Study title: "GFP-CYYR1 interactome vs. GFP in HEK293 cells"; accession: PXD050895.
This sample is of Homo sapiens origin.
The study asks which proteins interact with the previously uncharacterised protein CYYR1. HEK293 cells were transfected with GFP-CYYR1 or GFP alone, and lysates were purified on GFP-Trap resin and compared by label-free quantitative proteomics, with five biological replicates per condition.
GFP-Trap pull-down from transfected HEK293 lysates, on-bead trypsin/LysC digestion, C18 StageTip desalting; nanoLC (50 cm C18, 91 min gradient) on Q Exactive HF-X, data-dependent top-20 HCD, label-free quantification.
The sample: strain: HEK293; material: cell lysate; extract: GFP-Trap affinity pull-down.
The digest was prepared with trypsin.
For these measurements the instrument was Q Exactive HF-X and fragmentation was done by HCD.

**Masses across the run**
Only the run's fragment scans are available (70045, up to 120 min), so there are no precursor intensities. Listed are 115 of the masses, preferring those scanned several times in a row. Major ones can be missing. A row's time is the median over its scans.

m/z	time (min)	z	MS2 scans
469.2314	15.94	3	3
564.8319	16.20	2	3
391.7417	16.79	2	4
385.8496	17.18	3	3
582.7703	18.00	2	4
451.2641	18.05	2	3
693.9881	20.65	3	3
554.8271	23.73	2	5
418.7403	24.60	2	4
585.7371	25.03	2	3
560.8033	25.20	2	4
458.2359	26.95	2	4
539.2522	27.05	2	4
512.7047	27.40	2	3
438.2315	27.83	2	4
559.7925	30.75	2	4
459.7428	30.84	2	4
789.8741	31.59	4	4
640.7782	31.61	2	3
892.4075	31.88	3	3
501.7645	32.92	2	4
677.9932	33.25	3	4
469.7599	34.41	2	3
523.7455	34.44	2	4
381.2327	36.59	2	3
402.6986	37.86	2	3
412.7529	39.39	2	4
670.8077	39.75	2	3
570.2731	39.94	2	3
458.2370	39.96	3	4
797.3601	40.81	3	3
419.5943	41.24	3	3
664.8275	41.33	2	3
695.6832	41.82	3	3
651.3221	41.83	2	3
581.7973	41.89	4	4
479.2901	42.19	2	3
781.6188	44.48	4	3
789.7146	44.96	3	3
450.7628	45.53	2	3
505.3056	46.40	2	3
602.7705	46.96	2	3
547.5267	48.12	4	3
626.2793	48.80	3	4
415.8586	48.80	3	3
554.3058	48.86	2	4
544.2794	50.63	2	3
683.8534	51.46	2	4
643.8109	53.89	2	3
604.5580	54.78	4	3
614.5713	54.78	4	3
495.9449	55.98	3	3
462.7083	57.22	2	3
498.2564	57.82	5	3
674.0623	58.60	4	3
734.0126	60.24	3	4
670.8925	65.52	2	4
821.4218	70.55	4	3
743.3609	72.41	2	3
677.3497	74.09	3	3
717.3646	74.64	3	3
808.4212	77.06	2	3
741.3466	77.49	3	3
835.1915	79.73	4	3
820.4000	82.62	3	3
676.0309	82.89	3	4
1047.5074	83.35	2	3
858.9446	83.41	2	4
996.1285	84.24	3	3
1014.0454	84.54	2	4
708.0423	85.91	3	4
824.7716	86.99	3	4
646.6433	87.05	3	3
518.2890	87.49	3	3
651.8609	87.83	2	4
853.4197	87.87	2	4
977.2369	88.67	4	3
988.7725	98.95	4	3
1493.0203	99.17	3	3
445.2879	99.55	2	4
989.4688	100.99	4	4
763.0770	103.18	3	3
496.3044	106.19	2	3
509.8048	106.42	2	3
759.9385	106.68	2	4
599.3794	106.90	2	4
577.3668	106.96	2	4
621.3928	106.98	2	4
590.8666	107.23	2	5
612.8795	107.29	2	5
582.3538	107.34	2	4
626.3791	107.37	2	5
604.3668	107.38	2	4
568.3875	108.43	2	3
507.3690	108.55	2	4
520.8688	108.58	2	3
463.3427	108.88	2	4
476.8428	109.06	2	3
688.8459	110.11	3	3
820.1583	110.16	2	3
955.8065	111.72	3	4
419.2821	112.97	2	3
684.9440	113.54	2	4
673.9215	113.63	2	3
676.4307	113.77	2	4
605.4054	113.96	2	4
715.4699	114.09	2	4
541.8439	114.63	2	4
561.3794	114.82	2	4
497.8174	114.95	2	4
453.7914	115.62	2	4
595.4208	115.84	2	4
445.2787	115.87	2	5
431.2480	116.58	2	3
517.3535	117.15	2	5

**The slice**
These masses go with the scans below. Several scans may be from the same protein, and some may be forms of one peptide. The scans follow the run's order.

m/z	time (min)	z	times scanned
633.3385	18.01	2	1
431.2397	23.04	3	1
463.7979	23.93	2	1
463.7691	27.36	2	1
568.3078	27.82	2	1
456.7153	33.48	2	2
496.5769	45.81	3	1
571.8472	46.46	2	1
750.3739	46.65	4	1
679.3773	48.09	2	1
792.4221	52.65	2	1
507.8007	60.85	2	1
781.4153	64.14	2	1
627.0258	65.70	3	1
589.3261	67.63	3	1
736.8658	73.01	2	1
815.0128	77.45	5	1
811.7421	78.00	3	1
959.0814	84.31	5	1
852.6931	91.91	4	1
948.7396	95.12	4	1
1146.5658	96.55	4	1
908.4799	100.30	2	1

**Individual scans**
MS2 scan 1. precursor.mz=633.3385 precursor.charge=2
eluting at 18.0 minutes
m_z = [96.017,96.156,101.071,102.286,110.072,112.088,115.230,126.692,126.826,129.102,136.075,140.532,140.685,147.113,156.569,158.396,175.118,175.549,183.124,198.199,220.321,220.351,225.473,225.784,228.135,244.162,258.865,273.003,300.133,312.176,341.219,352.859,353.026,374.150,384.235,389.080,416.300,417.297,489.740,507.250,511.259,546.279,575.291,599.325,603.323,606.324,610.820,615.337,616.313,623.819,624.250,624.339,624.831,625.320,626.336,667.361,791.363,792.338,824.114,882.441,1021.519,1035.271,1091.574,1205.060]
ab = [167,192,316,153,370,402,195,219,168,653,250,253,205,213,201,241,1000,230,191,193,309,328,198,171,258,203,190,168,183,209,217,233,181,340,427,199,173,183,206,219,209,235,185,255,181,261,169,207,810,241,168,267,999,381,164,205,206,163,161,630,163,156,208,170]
Suggested sequence: VQRPGESSHLR
Posterior probability: 95%
Protein: Myotubularin-related protein 5 (SBF1, O95248)
Peak identities: y1 at 175.118, precursor-NH3++ at 624.831, y8 at 882.441, b3 at 384.235, imm R-NH3 at 112.088, imm H at 110.072, imm Q at 101.071, precursor-H2O++ at 624.339, b2 at 228.135, y5 at 599.325, b10++ at 546.279, y9-NH3++ at 511.259, b9++ at 489.740, y10-NH3++ at 575.291, y9-NH3 at 1021.519

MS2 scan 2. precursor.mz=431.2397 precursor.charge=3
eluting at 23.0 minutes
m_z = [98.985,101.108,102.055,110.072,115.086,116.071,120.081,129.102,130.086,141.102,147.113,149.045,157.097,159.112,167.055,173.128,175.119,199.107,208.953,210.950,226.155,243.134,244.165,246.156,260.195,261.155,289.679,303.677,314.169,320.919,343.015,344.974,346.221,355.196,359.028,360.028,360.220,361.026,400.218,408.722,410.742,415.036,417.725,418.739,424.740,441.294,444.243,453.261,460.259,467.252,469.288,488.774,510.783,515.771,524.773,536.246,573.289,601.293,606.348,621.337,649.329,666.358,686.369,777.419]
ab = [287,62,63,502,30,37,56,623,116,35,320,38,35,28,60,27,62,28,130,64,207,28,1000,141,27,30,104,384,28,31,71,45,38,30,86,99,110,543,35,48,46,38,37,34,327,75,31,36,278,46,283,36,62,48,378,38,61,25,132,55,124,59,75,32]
Suggested sequence: RALGAHLEAEPK
Posterior probability: 90%
Protein: Gamma-taxilin (TXLNG, Q9NUQ3)
Peak identities: y2 at 244.165, y1-H2O at 129.102, imm H at 110.072, b6++ at 303.677, b8++ at 424.740, y1 at 147.113, b5 at 469.288, b9++ at 460.259, y2-H2O at 226.155, b6 at 606.348, y1-NH3 at 130.086, b7++ at 360.220, y6 at 686.369, a5 at 441.294, imm E at 102.055, imm K at 101.108, y5 at 573.289, b10-H2O++ at 515.771, y4 at 444.243, y3-H2O at 355.196, internal LE at 243.134, internal LEA at 314.169

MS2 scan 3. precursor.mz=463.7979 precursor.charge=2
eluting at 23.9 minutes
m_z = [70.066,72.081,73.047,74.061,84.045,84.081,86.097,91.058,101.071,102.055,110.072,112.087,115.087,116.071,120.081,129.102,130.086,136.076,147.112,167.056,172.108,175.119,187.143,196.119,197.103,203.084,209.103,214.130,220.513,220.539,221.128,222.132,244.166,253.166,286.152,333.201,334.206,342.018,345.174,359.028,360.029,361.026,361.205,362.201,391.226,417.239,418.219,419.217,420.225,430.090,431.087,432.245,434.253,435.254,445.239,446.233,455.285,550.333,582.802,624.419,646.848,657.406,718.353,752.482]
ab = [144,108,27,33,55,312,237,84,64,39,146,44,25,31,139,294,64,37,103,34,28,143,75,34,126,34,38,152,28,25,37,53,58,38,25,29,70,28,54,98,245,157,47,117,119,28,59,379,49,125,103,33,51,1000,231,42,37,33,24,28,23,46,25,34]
Suggested sequence: LRQIIQR
Posterior probability: 85%
Protein: DNA mismatch repair protein Msh2 (MSH2, P43246)
Peak identities: imm L/I at 86.097, y1 at 175.119, imm Q at 101.071, imm Q-NH3 at 84.045, y5 at 657.406, imm R-NH3 at 112.087, b2-NH3 at 253.166, precursor-NH3++ at 455.285, b6 at 752.482, b5 at 624.419, y2-NH3 at 286.152

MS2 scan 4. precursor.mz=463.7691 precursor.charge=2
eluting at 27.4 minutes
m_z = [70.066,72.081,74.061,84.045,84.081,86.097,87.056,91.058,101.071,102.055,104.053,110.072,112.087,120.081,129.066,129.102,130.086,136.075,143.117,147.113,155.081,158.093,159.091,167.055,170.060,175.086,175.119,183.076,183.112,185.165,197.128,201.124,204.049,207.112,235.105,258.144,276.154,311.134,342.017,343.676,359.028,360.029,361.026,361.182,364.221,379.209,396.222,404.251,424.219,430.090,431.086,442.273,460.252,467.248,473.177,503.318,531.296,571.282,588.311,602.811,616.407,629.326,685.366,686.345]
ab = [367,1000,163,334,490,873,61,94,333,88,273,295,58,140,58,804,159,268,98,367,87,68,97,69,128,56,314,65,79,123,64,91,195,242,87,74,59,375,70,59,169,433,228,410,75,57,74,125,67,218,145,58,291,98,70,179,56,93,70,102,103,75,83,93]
Suggested sequence: [Gln->pyro-Glu]-QAQIVKEK
Posterior probability: 99%
Protein: Gamma-taxilin (TXLNG, Q9NUQ3)
Peak identities: imm V at 72.081, imm L/I at 86.097, y1-H2O at 129.102, imm K-NH3 at 84.081, b3 at 311.134, y1 at 147.113, a1 at 84.045, imm Q at 101.071, y4 at 503.318, y1-NH3 at 130.086, y3 at 404.251, y5 at 616.407, imm E at 102.055, a2 at 155.081, y6-NH3++ at 364.221, a4 at 396.222, y2-H2O at 258.144, b4 at 424.219, b2 at 183.076, y2 at 276.154

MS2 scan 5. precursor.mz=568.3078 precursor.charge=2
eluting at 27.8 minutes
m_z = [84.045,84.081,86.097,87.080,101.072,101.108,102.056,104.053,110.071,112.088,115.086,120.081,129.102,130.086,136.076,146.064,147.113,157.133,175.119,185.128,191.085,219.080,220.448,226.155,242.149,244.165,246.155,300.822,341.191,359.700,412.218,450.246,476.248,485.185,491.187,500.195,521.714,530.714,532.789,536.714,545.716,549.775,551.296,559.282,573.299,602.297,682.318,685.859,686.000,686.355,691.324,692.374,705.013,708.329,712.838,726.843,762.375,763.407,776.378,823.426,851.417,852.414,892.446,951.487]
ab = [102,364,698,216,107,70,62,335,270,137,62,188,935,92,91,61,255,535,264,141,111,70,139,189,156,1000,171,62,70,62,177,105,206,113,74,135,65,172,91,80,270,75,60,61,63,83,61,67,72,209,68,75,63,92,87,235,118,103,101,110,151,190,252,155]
Compared with scan 2, this peptide measures about 156.10 Da lighter. The peaks in common include scan 2's y1 and y2. Moved by the same mass: that scan's b6 to 450.246 (b5 here).
Suggested sequence: ALGAHLEAEPK
Posterior probability: 99%
Protein: Gamma-taxilin (TXLNG, Q9NUQ3)
Peak identities: y2 at 244.165, y1-H2O at 129.102, imm L/I at 86.097, a2 at 157.133, imm K-NH3 at 84.081, imm H at 110.071, y1 at 147.113, b9 at 892.446, y9++ at 476.248, y2-H2O at 226.155, y7++ at 412.218, b3 at 242.149, y9 at 951.487, b2 at 185.128, y7 at 823.426, b5 at 450.246, b8 at 763.407, imm E-H2O at 84.045, y1-NH3 at 130.086, y10++ at 532.789, b7 at 692.374, imm K at 101.108, imm E at 102.056

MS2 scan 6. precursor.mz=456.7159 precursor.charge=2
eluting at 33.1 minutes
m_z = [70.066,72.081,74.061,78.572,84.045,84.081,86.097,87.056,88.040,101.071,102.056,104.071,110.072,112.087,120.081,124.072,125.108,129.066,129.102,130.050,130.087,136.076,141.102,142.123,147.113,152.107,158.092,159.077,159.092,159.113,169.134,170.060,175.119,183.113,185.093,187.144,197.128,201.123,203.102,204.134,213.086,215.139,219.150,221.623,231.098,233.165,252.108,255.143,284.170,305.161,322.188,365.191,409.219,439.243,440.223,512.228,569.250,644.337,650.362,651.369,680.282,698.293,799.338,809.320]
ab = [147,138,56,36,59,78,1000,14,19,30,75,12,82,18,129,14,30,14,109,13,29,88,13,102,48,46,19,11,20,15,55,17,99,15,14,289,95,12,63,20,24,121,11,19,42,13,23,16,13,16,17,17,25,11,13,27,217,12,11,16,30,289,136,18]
Suggested sequence: LTEGCSFR
Posterior probability: 99%
Protein: Small ribosomal subunit protein eS27 (RPS27, P42677) (or a close relative)
Peak identities: imm L/I at 86.097, a2 at 187.144, y6 at 698.293, y5 at 569.250, y7 at 799.338, imm F at 120.081, b2 at 215.139, y1 at 175.119, b2-H2O at 197.128, imm E at 102.056, internal TE-CO at 203.102, imm E-H2O at 84.045, imm T at 74.061, internal TE at 231.098, y6-H2O at 680.282, y4 at 512.228, y3 at 409.219, internal TE-H2O at 213.086, y1-NH3 at 158.092, imm R-NH3 at 112.087, y2 at 322.188, y2-NH3 at 305.161

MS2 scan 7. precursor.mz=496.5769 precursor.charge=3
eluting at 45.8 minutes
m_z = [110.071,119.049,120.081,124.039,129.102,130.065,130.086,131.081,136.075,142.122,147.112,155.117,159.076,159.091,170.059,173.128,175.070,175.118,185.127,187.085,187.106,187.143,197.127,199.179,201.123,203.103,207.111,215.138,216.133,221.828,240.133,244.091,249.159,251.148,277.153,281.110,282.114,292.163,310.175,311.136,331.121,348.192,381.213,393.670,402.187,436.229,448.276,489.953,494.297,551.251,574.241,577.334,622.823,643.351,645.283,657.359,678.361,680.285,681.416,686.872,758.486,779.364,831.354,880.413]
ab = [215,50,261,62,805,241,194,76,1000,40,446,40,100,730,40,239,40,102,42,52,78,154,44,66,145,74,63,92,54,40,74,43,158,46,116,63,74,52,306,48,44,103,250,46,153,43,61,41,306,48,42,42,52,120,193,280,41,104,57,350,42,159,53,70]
Suggested sequence: ASKENDWYLAYK
Posterior probability: 99%
Protein: DNA mismatch repair protein Msh2 (MSH2, P43246)
Peak identities: imm Y at 136.075, y1-H2O at 129.102, imm W at 159.091, y1 at 147.112, y2 at 310.175, y4 at 494.297, y5 at 657.359, y3 at 381.213, y1-NH3 at 130.086, b6 at 645.283, internal YL-CO at 249.159, internal YL at 277.153, internal YLA at 348.192, b2 at 159.076, a2 at 131.081, internal SK at 216.133, b7 at 831.354, y2-H2O at 292.163, internal EN at 244.091, internal LA at 185.127

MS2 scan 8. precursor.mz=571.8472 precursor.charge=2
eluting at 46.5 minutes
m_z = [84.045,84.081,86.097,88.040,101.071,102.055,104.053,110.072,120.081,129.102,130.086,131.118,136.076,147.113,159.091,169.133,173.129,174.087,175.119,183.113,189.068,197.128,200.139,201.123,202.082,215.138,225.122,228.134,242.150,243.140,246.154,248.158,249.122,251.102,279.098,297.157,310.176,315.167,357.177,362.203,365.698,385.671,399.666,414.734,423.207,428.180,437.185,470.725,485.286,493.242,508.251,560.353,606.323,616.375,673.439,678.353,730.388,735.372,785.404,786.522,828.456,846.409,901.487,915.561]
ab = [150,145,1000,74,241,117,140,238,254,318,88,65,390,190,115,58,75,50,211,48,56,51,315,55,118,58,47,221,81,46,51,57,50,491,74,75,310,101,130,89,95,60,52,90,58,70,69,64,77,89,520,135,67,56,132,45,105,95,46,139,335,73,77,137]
Suggested sequence: NLELLSVARK
Posterior probability: 99%
Protein: Large ribosomal subunit protein uL18m (MRPL18, Q9H0U6)
Peak identities: imm L/I at 86.097, y1-H2O at 129.102, a2 at 200.139, b2 at 228.134, y1 at 147.113, imm E-H2O at 84.045, imm K-NH3 at 84.081, y7 at 786.522, y8 at 915.561, y5 at 560.353, y6 at 673.439, b3 at 357.177, imm E at 102.055, y1-NH3 at 130.086

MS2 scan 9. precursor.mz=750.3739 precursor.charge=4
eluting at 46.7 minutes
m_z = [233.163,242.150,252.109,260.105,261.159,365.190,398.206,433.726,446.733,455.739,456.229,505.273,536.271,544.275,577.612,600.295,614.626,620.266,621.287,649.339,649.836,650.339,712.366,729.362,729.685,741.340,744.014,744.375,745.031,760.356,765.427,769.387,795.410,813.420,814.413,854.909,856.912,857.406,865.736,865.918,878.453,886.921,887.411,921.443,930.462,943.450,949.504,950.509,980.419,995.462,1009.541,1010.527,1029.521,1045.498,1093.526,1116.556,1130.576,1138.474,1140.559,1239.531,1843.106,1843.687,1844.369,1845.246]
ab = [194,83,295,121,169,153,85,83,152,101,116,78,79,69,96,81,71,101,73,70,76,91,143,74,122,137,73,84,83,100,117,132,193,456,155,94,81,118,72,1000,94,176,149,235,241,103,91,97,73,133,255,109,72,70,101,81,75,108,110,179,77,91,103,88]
Suggested sequence: AANRDLATPVMQPCTALDSHKELNTSSK
Posterior probability: 90%
Protein: Gamma-taxilin (TXLNG, Q9NUQ3)
Peak identities: y16++ at 865.918, b8 at 813.420, b10 at 1009.541, y17-NH3++ at 921.443, b8-H2O at 795.410, b9-H2O++ at 446.733, b7 at 712.366, y18++ at 995.462, internal MQ at 260.105, y16-NH3++ at 857.406, internal PVMQ at 456.229, b9++ at 455.739, y20++ at 1093.526, y16+++ at 577.612, b8-H2O++ at 398.206, y16-H2O++ at 856.912, y5 at 536.271, b10++ at 505.273, y10 at 1130.576, y20+++ at 729.362, y6 at 649.339

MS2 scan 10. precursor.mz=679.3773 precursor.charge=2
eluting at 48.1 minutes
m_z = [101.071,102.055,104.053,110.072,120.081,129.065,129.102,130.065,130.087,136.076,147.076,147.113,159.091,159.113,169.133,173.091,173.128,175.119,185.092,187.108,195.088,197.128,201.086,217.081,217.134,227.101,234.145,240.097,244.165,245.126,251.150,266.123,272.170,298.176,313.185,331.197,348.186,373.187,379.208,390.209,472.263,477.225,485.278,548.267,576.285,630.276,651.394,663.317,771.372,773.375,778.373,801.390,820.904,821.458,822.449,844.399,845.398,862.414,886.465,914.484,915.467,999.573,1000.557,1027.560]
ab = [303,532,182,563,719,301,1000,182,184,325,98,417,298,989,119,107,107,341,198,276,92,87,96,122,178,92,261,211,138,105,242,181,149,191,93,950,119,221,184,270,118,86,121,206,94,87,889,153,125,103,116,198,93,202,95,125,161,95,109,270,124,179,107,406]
Suggested sequence: RVCEEIAIIPSK
Posterior probability: 99%
Protein: Small ribosomal subunit protein eS17 (RPS17, P08708)
Peak identities: y1-H2O at 129.102, y3 at 331.197, imm E at 102.055, y1 at 147.113, b9 at 1027.560, b8 at 914.484, y2 at 234.145, b7 at 801.390, y1-NH3 at 130.087, y9 at 999.573, y3-H2O at 313.185

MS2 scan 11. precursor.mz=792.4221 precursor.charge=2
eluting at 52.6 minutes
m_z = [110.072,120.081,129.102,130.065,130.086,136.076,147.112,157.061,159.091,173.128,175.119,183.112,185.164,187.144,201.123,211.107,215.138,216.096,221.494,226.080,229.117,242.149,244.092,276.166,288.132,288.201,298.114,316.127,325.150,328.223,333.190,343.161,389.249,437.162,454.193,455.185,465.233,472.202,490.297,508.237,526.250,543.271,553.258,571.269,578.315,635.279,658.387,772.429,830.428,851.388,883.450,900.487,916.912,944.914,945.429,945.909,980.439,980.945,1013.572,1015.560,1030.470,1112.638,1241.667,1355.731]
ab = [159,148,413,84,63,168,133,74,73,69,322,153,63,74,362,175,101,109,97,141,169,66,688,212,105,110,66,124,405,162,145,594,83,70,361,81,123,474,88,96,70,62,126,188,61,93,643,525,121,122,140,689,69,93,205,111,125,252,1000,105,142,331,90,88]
Suggested sequence: EVNEVIQNPATITR
Posterior probability: 99%
Protein: E3 ubiquitin-protein ligase ARIH1 (ARIH1, Q9Y4X5)
Peak identities: y9 at 1013.572, y8 at 900.487, internal NE at 244.092, y6 at 658.387, b3 at 343.161, y7 at 772.429, b4 at 472.202, b3-H2O at 325.150, a2 at 201.123, b4-H2O at 454.193, y10 at 1112.638, y1 at 175.119, y2 at 276.166, b5 at 571.269, b2-H2O at 211.107, b2 at 229.117, internal NE-H2O at 226.080, b5-H2O at 553.258, internal NE-CO at 216.096, internal TI at 215.138, y12 at 1355.731, y4 at 490.297, y3 at 389.249, internal TI-CO at 187.144, internal IQ at 242.149

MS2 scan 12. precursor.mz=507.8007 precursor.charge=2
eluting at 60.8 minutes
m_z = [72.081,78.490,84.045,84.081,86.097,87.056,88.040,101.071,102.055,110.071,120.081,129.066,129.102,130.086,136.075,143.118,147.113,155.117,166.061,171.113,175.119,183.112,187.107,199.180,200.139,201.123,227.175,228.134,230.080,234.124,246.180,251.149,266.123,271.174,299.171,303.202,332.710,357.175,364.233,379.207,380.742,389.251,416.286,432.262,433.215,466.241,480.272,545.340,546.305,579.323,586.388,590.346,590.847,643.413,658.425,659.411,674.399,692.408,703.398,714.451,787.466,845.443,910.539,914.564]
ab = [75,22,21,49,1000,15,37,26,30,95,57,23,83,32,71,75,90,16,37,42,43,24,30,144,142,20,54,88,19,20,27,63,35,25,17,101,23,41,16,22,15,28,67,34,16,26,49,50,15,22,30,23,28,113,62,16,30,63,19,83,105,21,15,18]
Suggested sequence: QVEILREK
Posterior probability: 70%
Peak identities: imm L/I at 86.097, a2 at 200.139, y6 at 787.466, y1 at 147.113, b2 at 228.134, y1-H2O at 129.102, imm V at 72.081, y5 at 658.425, y4 at 545.340, imm K-NH3 at 84.081, b3 at 357.175, y1-NH3 at 130.086, imm E at 102.055, a1 at 101.071, imm E-H2O at 84.045
Apparently also in the isolation window: LLIHQSLAGGIIGVK (3+), giving b2 at 227.175, y2 at 246.180, y3 at 303.202, y4 at 416.286, y6 at 586.388, y7 at 643.413, b6 at 692.408, y8 at 714.451, y10 at 914.564

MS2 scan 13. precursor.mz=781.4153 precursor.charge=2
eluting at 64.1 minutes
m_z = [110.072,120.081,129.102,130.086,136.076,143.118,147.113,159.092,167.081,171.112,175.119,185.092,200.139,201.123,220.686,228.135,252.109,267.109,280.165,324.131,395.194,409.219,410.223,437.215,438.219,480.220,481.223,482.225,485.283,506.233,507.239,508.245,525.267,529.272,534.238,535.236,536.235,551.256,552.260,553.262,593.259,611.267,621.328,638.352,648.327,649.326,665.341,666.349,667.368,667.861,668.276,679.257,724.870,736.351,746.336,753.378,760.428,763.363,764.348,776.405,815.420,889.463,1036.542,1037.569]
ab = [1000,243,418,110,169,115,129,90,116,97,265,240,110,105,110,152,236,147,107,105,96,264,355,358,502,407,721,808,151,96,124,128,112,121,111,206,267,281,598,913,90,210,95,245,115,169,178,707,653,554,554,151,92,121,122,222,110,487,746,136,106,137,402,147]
Suggested sequence: LDPSIFESLQKER
Posterior probability: 90%
Protein: RuvB-like 1 (RUVBL1, Q9Y265)
Peak identities: y11++ at 667.368, y8 at 1036.542, y1 at 175.119, imm F at 120.081, y7 at 889.463, y6 at 760.428, a2 at 201.123, b4-H2O at 395.194, b11-NH3++ at 621.328, y12++ at 724.870

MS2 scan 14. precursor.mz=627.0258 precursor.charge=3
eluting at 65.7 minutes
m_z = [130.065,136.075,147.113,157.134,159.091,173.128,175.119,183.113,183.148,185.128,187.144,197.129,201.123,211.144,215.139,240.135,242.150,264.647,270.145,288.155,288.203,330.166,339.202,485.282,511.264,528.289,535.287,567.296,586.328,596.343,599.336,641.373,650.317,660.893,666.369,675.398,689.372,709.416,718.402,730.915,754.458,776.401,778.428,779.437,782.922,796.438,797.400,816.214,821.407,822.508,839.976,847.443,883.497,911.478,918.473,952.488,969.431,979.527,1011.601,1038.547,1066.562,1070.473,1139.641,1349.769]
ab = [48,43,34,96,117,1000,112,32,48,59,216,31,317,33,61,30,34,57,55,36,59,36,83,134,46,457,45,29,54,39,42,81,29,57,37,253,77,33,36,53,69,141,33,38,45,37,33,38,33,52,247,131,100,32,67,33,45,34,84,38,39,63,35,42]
Suggested sequence: SISLEPLQKELIPQQR
Posterior probability: 99%
Protein: Ribosomal biogenesis factor (RBIS, Q8N0T1)
Peak identities: a2 at 173.128, y4 at 528.289, b2 at 201.123, y11++ at 675.398, y14++ at 839.976, y1 at 175.119, y7 at 883.497, y8 at 1011.601, internal PLQ at 339.202, y5 at 641.373, y6 at 754.458, y4++ at 264.647, b3-H2O at 270.145, y12-H2O++ at 730.915, internal PL-CO at 183.148, y4-NH3 at 511.264, internal PLQKE at 596.343, internal SLE at 330.166, b3 at 288.155, y9 at 1139.641, internal LQ at 242.150, internal PL at 211.144, b2-H2O at 183.113

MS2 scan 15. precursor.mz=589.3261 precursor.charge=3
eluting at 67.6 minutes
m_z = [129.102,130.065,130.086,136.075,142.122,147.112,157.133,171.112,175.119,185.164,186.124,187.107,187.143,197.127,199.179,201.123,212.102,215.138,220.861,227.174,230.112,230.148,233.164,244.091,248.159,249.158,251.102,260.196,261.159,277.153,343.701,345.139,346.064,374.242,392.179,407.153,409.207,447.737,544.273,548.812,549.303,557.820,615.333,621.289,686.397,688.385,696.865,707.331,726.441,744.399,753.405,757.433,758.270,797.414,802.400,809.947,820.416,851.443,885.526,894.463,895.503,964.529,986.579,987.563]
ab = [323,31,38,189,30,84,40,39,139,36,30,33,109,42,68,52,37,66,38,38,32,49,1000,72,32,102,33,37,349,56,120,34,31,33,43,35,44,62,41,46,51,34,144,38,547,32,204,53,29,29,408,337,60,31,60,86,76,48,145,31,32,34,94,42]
Suggested sequence: FLLYDQTKAPPFVAR
Posterior probability: 99%
Protein: Polymerase delta-interacting protein 2 (POLDIP2, Q9Y2S7)
Peak identities: a2 at 233.164, y6 at 686.397, y13++ at 753.405, b2 at 261.159, y7 at 757.433, y12++ at 696.865, imm Y at 136.075, y8 at 885.526, y11++ at 615.333, y1 at 175.119, y6++ at 343.701, internal LY-CO at 249.158, y9 at 986.579, y14++ at 809.947, internal DQ at 244.091, internal LL-CO at 199.179, internal LY at 277.153, y10-NH3++ at 549.303, internal TK at 230.148, y10-H2O++ at 548.812, internal LYD at 392.179, internal VA at 171.112, internal LL at 227.174, internal QT-H2O at 212.102, internal YDQ at 407.153, internal DQT at 345.139, y10++ at 557.820, b3 at 374.242, internal QT at 230.112, y13-H2O++ at 744.399

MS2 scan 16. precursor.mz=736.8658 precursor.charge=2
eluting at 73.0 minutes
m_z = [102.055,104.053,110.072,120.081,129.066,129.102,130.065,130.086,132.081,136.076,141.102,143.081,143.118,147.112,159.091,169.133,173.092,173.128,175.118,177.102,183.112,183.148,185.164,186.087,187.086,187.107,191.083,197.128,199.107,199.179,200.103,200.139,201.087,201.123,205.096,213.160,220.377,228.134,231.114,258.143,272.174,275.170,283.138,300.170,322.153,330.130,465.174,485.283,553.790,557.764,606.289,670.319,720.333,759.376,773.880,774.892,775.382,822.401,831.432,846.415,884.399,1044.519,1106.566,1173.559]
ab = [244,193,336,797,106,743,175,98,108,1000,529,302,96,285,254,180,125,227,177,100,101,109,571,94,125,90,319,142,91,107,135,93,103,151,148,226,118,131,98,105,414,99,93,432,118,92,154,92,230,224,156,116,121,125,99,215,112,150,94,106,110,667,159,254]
Suggested sequence: IWEPTYTIMYR
Posterior probability: 90%
Protein: E3 ubiquitin-protein ligase HECTD1 (HECTD1, Q9ULT8)
Peak identities: imm Y at 136.076, y8 at 1044.519, b2 at 300.170, a2 at 272.174, imm W at 159.091, y9 at 1173.559, imm E at 102.055, imm M at 104.053, y1 at 175.118, y6 at 846.415

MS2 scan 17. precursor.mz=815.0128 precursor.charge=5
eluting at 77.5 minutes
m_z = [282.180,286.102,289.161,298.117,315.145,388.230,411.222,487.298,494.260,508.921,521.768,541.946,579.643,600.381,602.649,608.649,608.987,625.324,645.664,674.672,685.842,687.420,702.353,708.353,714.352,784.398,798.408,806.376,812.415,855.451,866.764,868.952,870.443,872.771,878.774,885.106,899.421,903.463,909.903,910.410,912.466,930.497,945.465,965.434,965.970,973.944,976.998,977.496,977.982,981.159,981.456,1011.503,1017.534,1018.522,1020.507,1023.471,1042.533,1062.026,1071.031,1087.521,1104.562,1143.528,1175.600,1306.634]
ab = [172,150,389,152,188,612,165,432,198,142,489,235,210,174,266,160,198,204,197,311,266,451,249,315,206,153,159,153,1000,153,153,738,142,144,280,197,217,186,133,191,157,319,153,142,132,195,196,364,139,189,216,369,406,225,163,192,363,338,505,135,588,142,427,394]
Suggested sequence: RVETSEHFRIDGPVISESTPIAETIMASSNESLVVNR
Posterior probability: 99%
Protein: Lamina-associated polypeptide 2, isoforms beta/gamma (TMPO, P42167)
Peak identities: b14++ at 812.415, b15++ at 868.952, y3 at 388.230, y10 at 1104.562, b19++ at 1071.031, y6 at 687.420, y4 at 487.298, y11 at 1175.600, y9 at 1017.534, y12 at 1306.634, y2 at 289.161, b18-H2O++ at 1011.503, b17++ M+1 at 977.496, b19-H2O++ at 1062.026, y8 at 930.497, b11++ at 685.842, b14+++ at 541.946, b15+++ at 579.643, b12++ at 714.352, b16+++ M+1 at 608.987, b17++ at 976.998, b16-H2O++ at 903.463, y5 at 600.381, internal PIA at 282.180, internal PIAE at 411.222, b18++ at 1020.507, b16+++ at 608.649, b16++ at 912.466, b21+++ at 784.398, b13+++ at 508.921

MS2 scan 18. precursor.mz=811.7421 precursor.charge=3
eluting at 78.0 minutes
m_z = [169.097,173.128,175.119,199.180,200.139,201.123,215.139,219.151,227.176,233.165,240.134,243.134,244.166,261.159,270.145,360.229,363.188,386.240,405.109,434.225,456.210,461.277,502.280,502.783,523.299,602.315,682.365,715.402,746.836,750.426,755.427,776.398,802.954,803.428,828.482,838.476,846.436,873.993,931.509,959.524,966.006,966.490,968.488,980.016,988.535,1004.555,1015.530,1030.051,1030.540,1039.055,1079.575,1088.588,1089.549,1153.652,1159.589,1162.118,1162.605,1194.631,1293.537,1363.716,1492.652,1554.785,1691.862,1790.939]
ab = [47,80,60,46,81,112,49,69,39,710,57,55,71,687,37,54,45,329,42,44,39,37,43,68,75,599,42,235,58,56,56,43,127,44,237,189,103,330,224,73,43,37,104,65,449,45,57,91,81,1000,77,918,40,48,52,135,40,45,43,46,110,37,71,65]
Suggested sequence: AKPYEGSILEADCDILIPAASEK
Posterior probability: 90%
Protein: Glutamate dehydrogenase 1, mitochondrial (GLUD1, P00367)
Peak identities: y6 at 602.315, y8 at 828.482, y7 at 715.402, b14 at 1492.652, b8 at 846.436, b2 at 200.139, b9 at 959.524, b14++ at 746.836, y3 at 363.188, y4 at 434.225

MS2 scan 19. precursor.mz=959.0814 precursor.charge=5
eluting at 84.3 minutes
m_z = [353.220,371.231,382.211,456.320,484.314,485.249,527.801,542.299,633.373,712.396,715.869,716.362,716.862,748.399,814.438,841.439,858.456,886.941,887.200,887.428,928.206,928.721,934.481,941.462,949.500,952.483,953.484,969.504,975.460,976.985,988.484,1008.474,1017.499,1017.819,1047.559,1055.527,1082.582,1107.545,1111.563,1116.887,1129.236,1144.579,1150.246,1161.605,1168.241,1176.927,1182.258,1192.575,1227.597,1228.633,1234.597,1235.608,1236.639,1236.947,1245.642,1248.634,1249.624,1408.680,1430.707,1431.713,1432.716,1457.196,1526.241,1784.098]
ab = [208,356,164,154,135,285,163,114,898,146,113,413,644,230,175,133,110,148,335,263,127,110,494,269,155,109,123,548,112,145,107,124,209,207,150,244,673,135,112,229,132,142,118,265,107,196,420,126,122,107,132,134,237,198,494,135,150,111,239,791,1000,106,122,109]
Suggested sequence: no confident match

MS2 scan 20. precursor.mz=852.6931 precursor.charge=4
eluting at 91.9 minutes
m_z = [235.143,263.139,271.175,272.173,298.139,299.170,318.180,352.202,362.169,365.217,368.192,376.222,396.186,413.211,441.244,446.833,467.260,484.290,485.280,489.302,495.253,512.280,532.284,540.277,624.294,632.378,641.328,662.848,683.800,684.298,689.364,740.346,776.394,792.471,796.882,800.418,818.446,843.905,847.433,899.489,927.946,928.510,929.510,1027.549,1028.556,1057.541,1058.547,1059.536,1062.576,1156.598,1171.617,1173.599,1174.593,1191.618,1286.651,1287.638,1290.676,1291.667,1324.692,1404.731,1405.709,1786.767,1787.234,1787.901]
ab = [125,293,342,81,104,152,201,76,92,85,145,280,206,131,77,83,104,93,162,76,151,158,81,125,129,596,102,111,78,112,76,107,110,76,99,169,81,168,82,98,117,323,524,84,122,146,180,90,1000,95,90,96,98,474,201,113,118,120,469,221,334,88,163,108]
Suggested sequence: VYLLPDGREEGAGGSAGGPALLPAEGAVFLTTYR via the M+3 peak
Posterior probability: 90%
Protein: Myotubularin-related protein 5 (SBF1, O95248)
Peak identities: y12 at 1324.692, b2 at 263.139, b3 at 376.222, y5-H2O++ at 318.180, y6 at 800.418, b18++ at 843.905, a2 at 235.143, y4 at 540.277, y9 M+1 at 1028.556, b20++ at 927.946, internal PDGREE at 684.298, y12++ at 662.848, internal PAE at 298.139, y7 at 899.489, y10 at 1156.598, y9 at 1027.549, precursor-H2O++++ at 847.433, y7-H2O++ at 441.244, b4 at 489.302

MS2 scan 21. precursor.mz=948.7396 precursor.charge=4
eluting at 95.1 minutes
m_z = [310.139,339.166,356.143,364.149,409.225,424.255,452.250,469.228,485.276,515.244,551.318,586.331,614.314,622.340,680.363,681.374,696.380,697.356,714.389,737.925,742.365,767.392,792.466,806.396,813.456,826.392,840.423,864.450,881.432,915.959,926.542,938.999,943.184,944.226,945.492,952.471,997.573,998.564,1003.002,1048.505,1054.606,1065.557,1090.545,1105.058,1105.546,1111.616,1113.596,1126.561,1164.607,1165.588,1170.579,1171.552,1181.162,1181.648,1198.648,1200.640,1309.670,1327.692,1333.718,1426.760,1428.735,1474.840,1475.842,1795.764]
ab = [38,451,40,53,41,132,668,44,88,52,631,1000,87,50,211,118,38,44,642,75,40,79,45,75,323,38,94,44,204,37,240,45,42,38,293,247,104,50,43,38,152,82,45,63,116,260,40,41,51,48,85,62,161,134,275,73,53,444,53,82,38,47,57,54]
Suggested sequence: no reliable match

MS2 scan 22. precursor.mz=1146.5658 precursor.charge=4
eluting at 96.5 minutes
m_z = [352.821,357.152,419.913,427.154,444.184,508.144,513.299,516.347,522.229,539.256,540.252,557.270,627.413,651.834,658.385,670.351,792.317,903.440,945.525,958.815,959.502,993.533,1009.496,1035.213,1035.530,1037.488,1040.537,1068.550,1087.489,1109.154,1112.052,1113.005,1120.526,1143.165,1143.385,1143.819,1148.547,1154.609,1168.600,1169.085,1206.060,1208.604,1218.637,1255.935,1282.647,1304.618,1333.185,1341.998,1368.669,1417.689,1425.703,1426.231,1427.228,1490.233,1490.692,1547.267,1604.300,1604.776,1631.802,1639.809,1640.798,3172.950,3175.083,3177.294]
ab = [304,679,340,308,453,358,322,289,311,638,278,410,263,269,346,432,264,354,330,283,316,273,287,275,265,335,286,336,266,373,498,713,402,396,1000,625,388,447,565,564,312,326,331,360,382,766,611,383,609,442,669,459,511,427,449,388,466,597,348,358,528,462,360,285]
Suggested sequence: NNQSIIFENNQADLENATEVLSGYLERDISQDSLQDIKQK via the M+3 peak
Posterior probability: 80%
Protein: E3 ubiquitin-protein ligase ARIH1 (ARIH1, Q9Y4X5), if the peptide is right
Peak identities: b3 at 357.152, y25++ at 1425.703, b5-H2O at 539.256, y23++ at 1333.185, y20++ at 1168.600, y19++ at 1112.052, y28++ at 1604.300, b4 at 444.184, b6 at 670.351, y26++ at 1490.233, b5 at 557.270, y35+++ at 1341.998, y22++ at 1282.647, y29++ at 1639.809, y18++ at 1068.550, b4-NH3 at 427.154, y4 at 516.347, b5-NH3 at 540.252

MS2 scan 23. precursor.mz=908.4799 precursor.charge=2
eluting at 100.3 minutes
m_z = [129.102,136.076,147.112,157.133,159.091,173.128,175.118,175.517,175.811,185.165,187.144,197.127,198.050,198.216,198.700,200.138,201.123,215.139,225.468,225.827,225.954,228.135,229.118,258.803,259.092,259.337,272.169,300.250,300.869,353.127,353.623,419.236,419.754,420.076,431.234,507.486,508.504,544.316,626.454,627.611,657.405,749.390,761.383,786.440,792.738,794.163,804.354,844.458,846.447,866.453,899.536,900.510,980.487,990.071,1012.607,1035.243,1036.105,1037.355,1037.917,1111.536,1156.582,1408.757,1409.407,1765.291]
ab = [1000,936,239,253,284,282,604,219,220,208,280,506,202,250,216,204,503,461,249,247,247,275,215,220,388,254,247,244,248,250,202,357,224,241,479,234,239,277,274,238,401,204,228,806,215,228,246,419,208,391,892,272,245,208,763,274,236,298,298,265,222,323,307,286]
Suggested sequence: LTEECDLLIEIIQQR
Posterior probability: 99%
Protein: E3 ubiquitin-protein ligase Midline-1 (MID1, O15344)
Peak identities: y7 at 899.536, y6 at 786.440, y8 at 1012.607, y1 at 175.118, b2-H2O at 197.127, y3 at 431.234, b2 at 215.139, y5 at 657.405, a2 at 187.144, y4 at 544.316, b7 at 804.354

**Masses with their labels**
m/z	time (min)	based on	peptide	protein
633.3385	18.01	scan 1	VQRPGESSHLR	SBF1
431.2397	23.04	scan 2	RALGAHLEAEPK	TXLNG
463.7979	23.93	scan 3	LRQIIQR	MSH2
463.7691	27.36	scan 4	[Gln->pyro-Glu]-QAQIVKEK	TXLNG
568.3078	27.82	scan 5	ALGAHLEAEPK	TXLNG
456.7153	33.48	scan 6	LTEGCSFR	RPS27 (or a close relative)
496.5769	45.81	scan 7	ASKENDWYLAYK	MSH2
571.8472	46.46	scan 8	NLELLSVARK	MRPL18
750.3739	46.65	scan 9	AANRDLATPVMQPCTALDSHKELNTSSK	TXLNG
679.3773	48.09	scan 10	RVCEEIAIIPSK	RPS17
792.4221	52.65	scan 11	EVNEVIQNPATITR	ARIH1
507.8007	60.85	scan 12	QVEILREK (uncertain)	-
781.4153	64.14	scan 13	LDPSIFESLQKER	RUVBL1
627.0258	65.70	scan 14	SISLEPLQKELIPQQR	RBIS
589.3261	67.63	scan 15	FLLYDQTKAPPFVAR	POLDIP2
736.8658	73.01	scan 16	IWEPTYTIMYR	HECTD1
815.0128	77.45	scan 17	RVETSEHFRIDGPVISESTPIAETIMASSNESLVVNR	TMPO
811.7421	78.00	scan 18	AKPYEGSILEADCDILIPAASEK	GLUD1
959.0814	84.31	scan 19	unlabelled	-
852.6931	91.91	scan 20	VYLLPDGREEGAGGSAGGPALLPAEGAVFLTTYR via the M+3 peak	SBF1
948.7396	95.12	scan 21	unlabelled	-
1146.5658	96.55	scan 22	NNQSIIFENNQADLENATEVLSGYLERDISQDSLQDIKQK via the M+3 peak (uncertain)	ARIH1, if the peptide is right
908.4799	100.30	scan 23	LTEECDLLIEIIQQR	MID1

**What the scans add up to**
- Scans 1 and 20: 2 peptides of Myotubularin-related protein 5 (SBF1, O95248). These scans cover residues 490-500 and 903-936 of its 1868 residues.
- Scans 2, 4, 5 and 9: 4 peptides of Gamma-taxilin (TXLNG, Q9NUQ3). These scans cover residues 184-191 and 467-506 of its 528 residues.
- Scans 3 and 7: 2 peptides of DNA mismatch repair protein Msh2 (MSH2, P43246). These scans cover residues 111-122 and 213-219 of its 934 residues.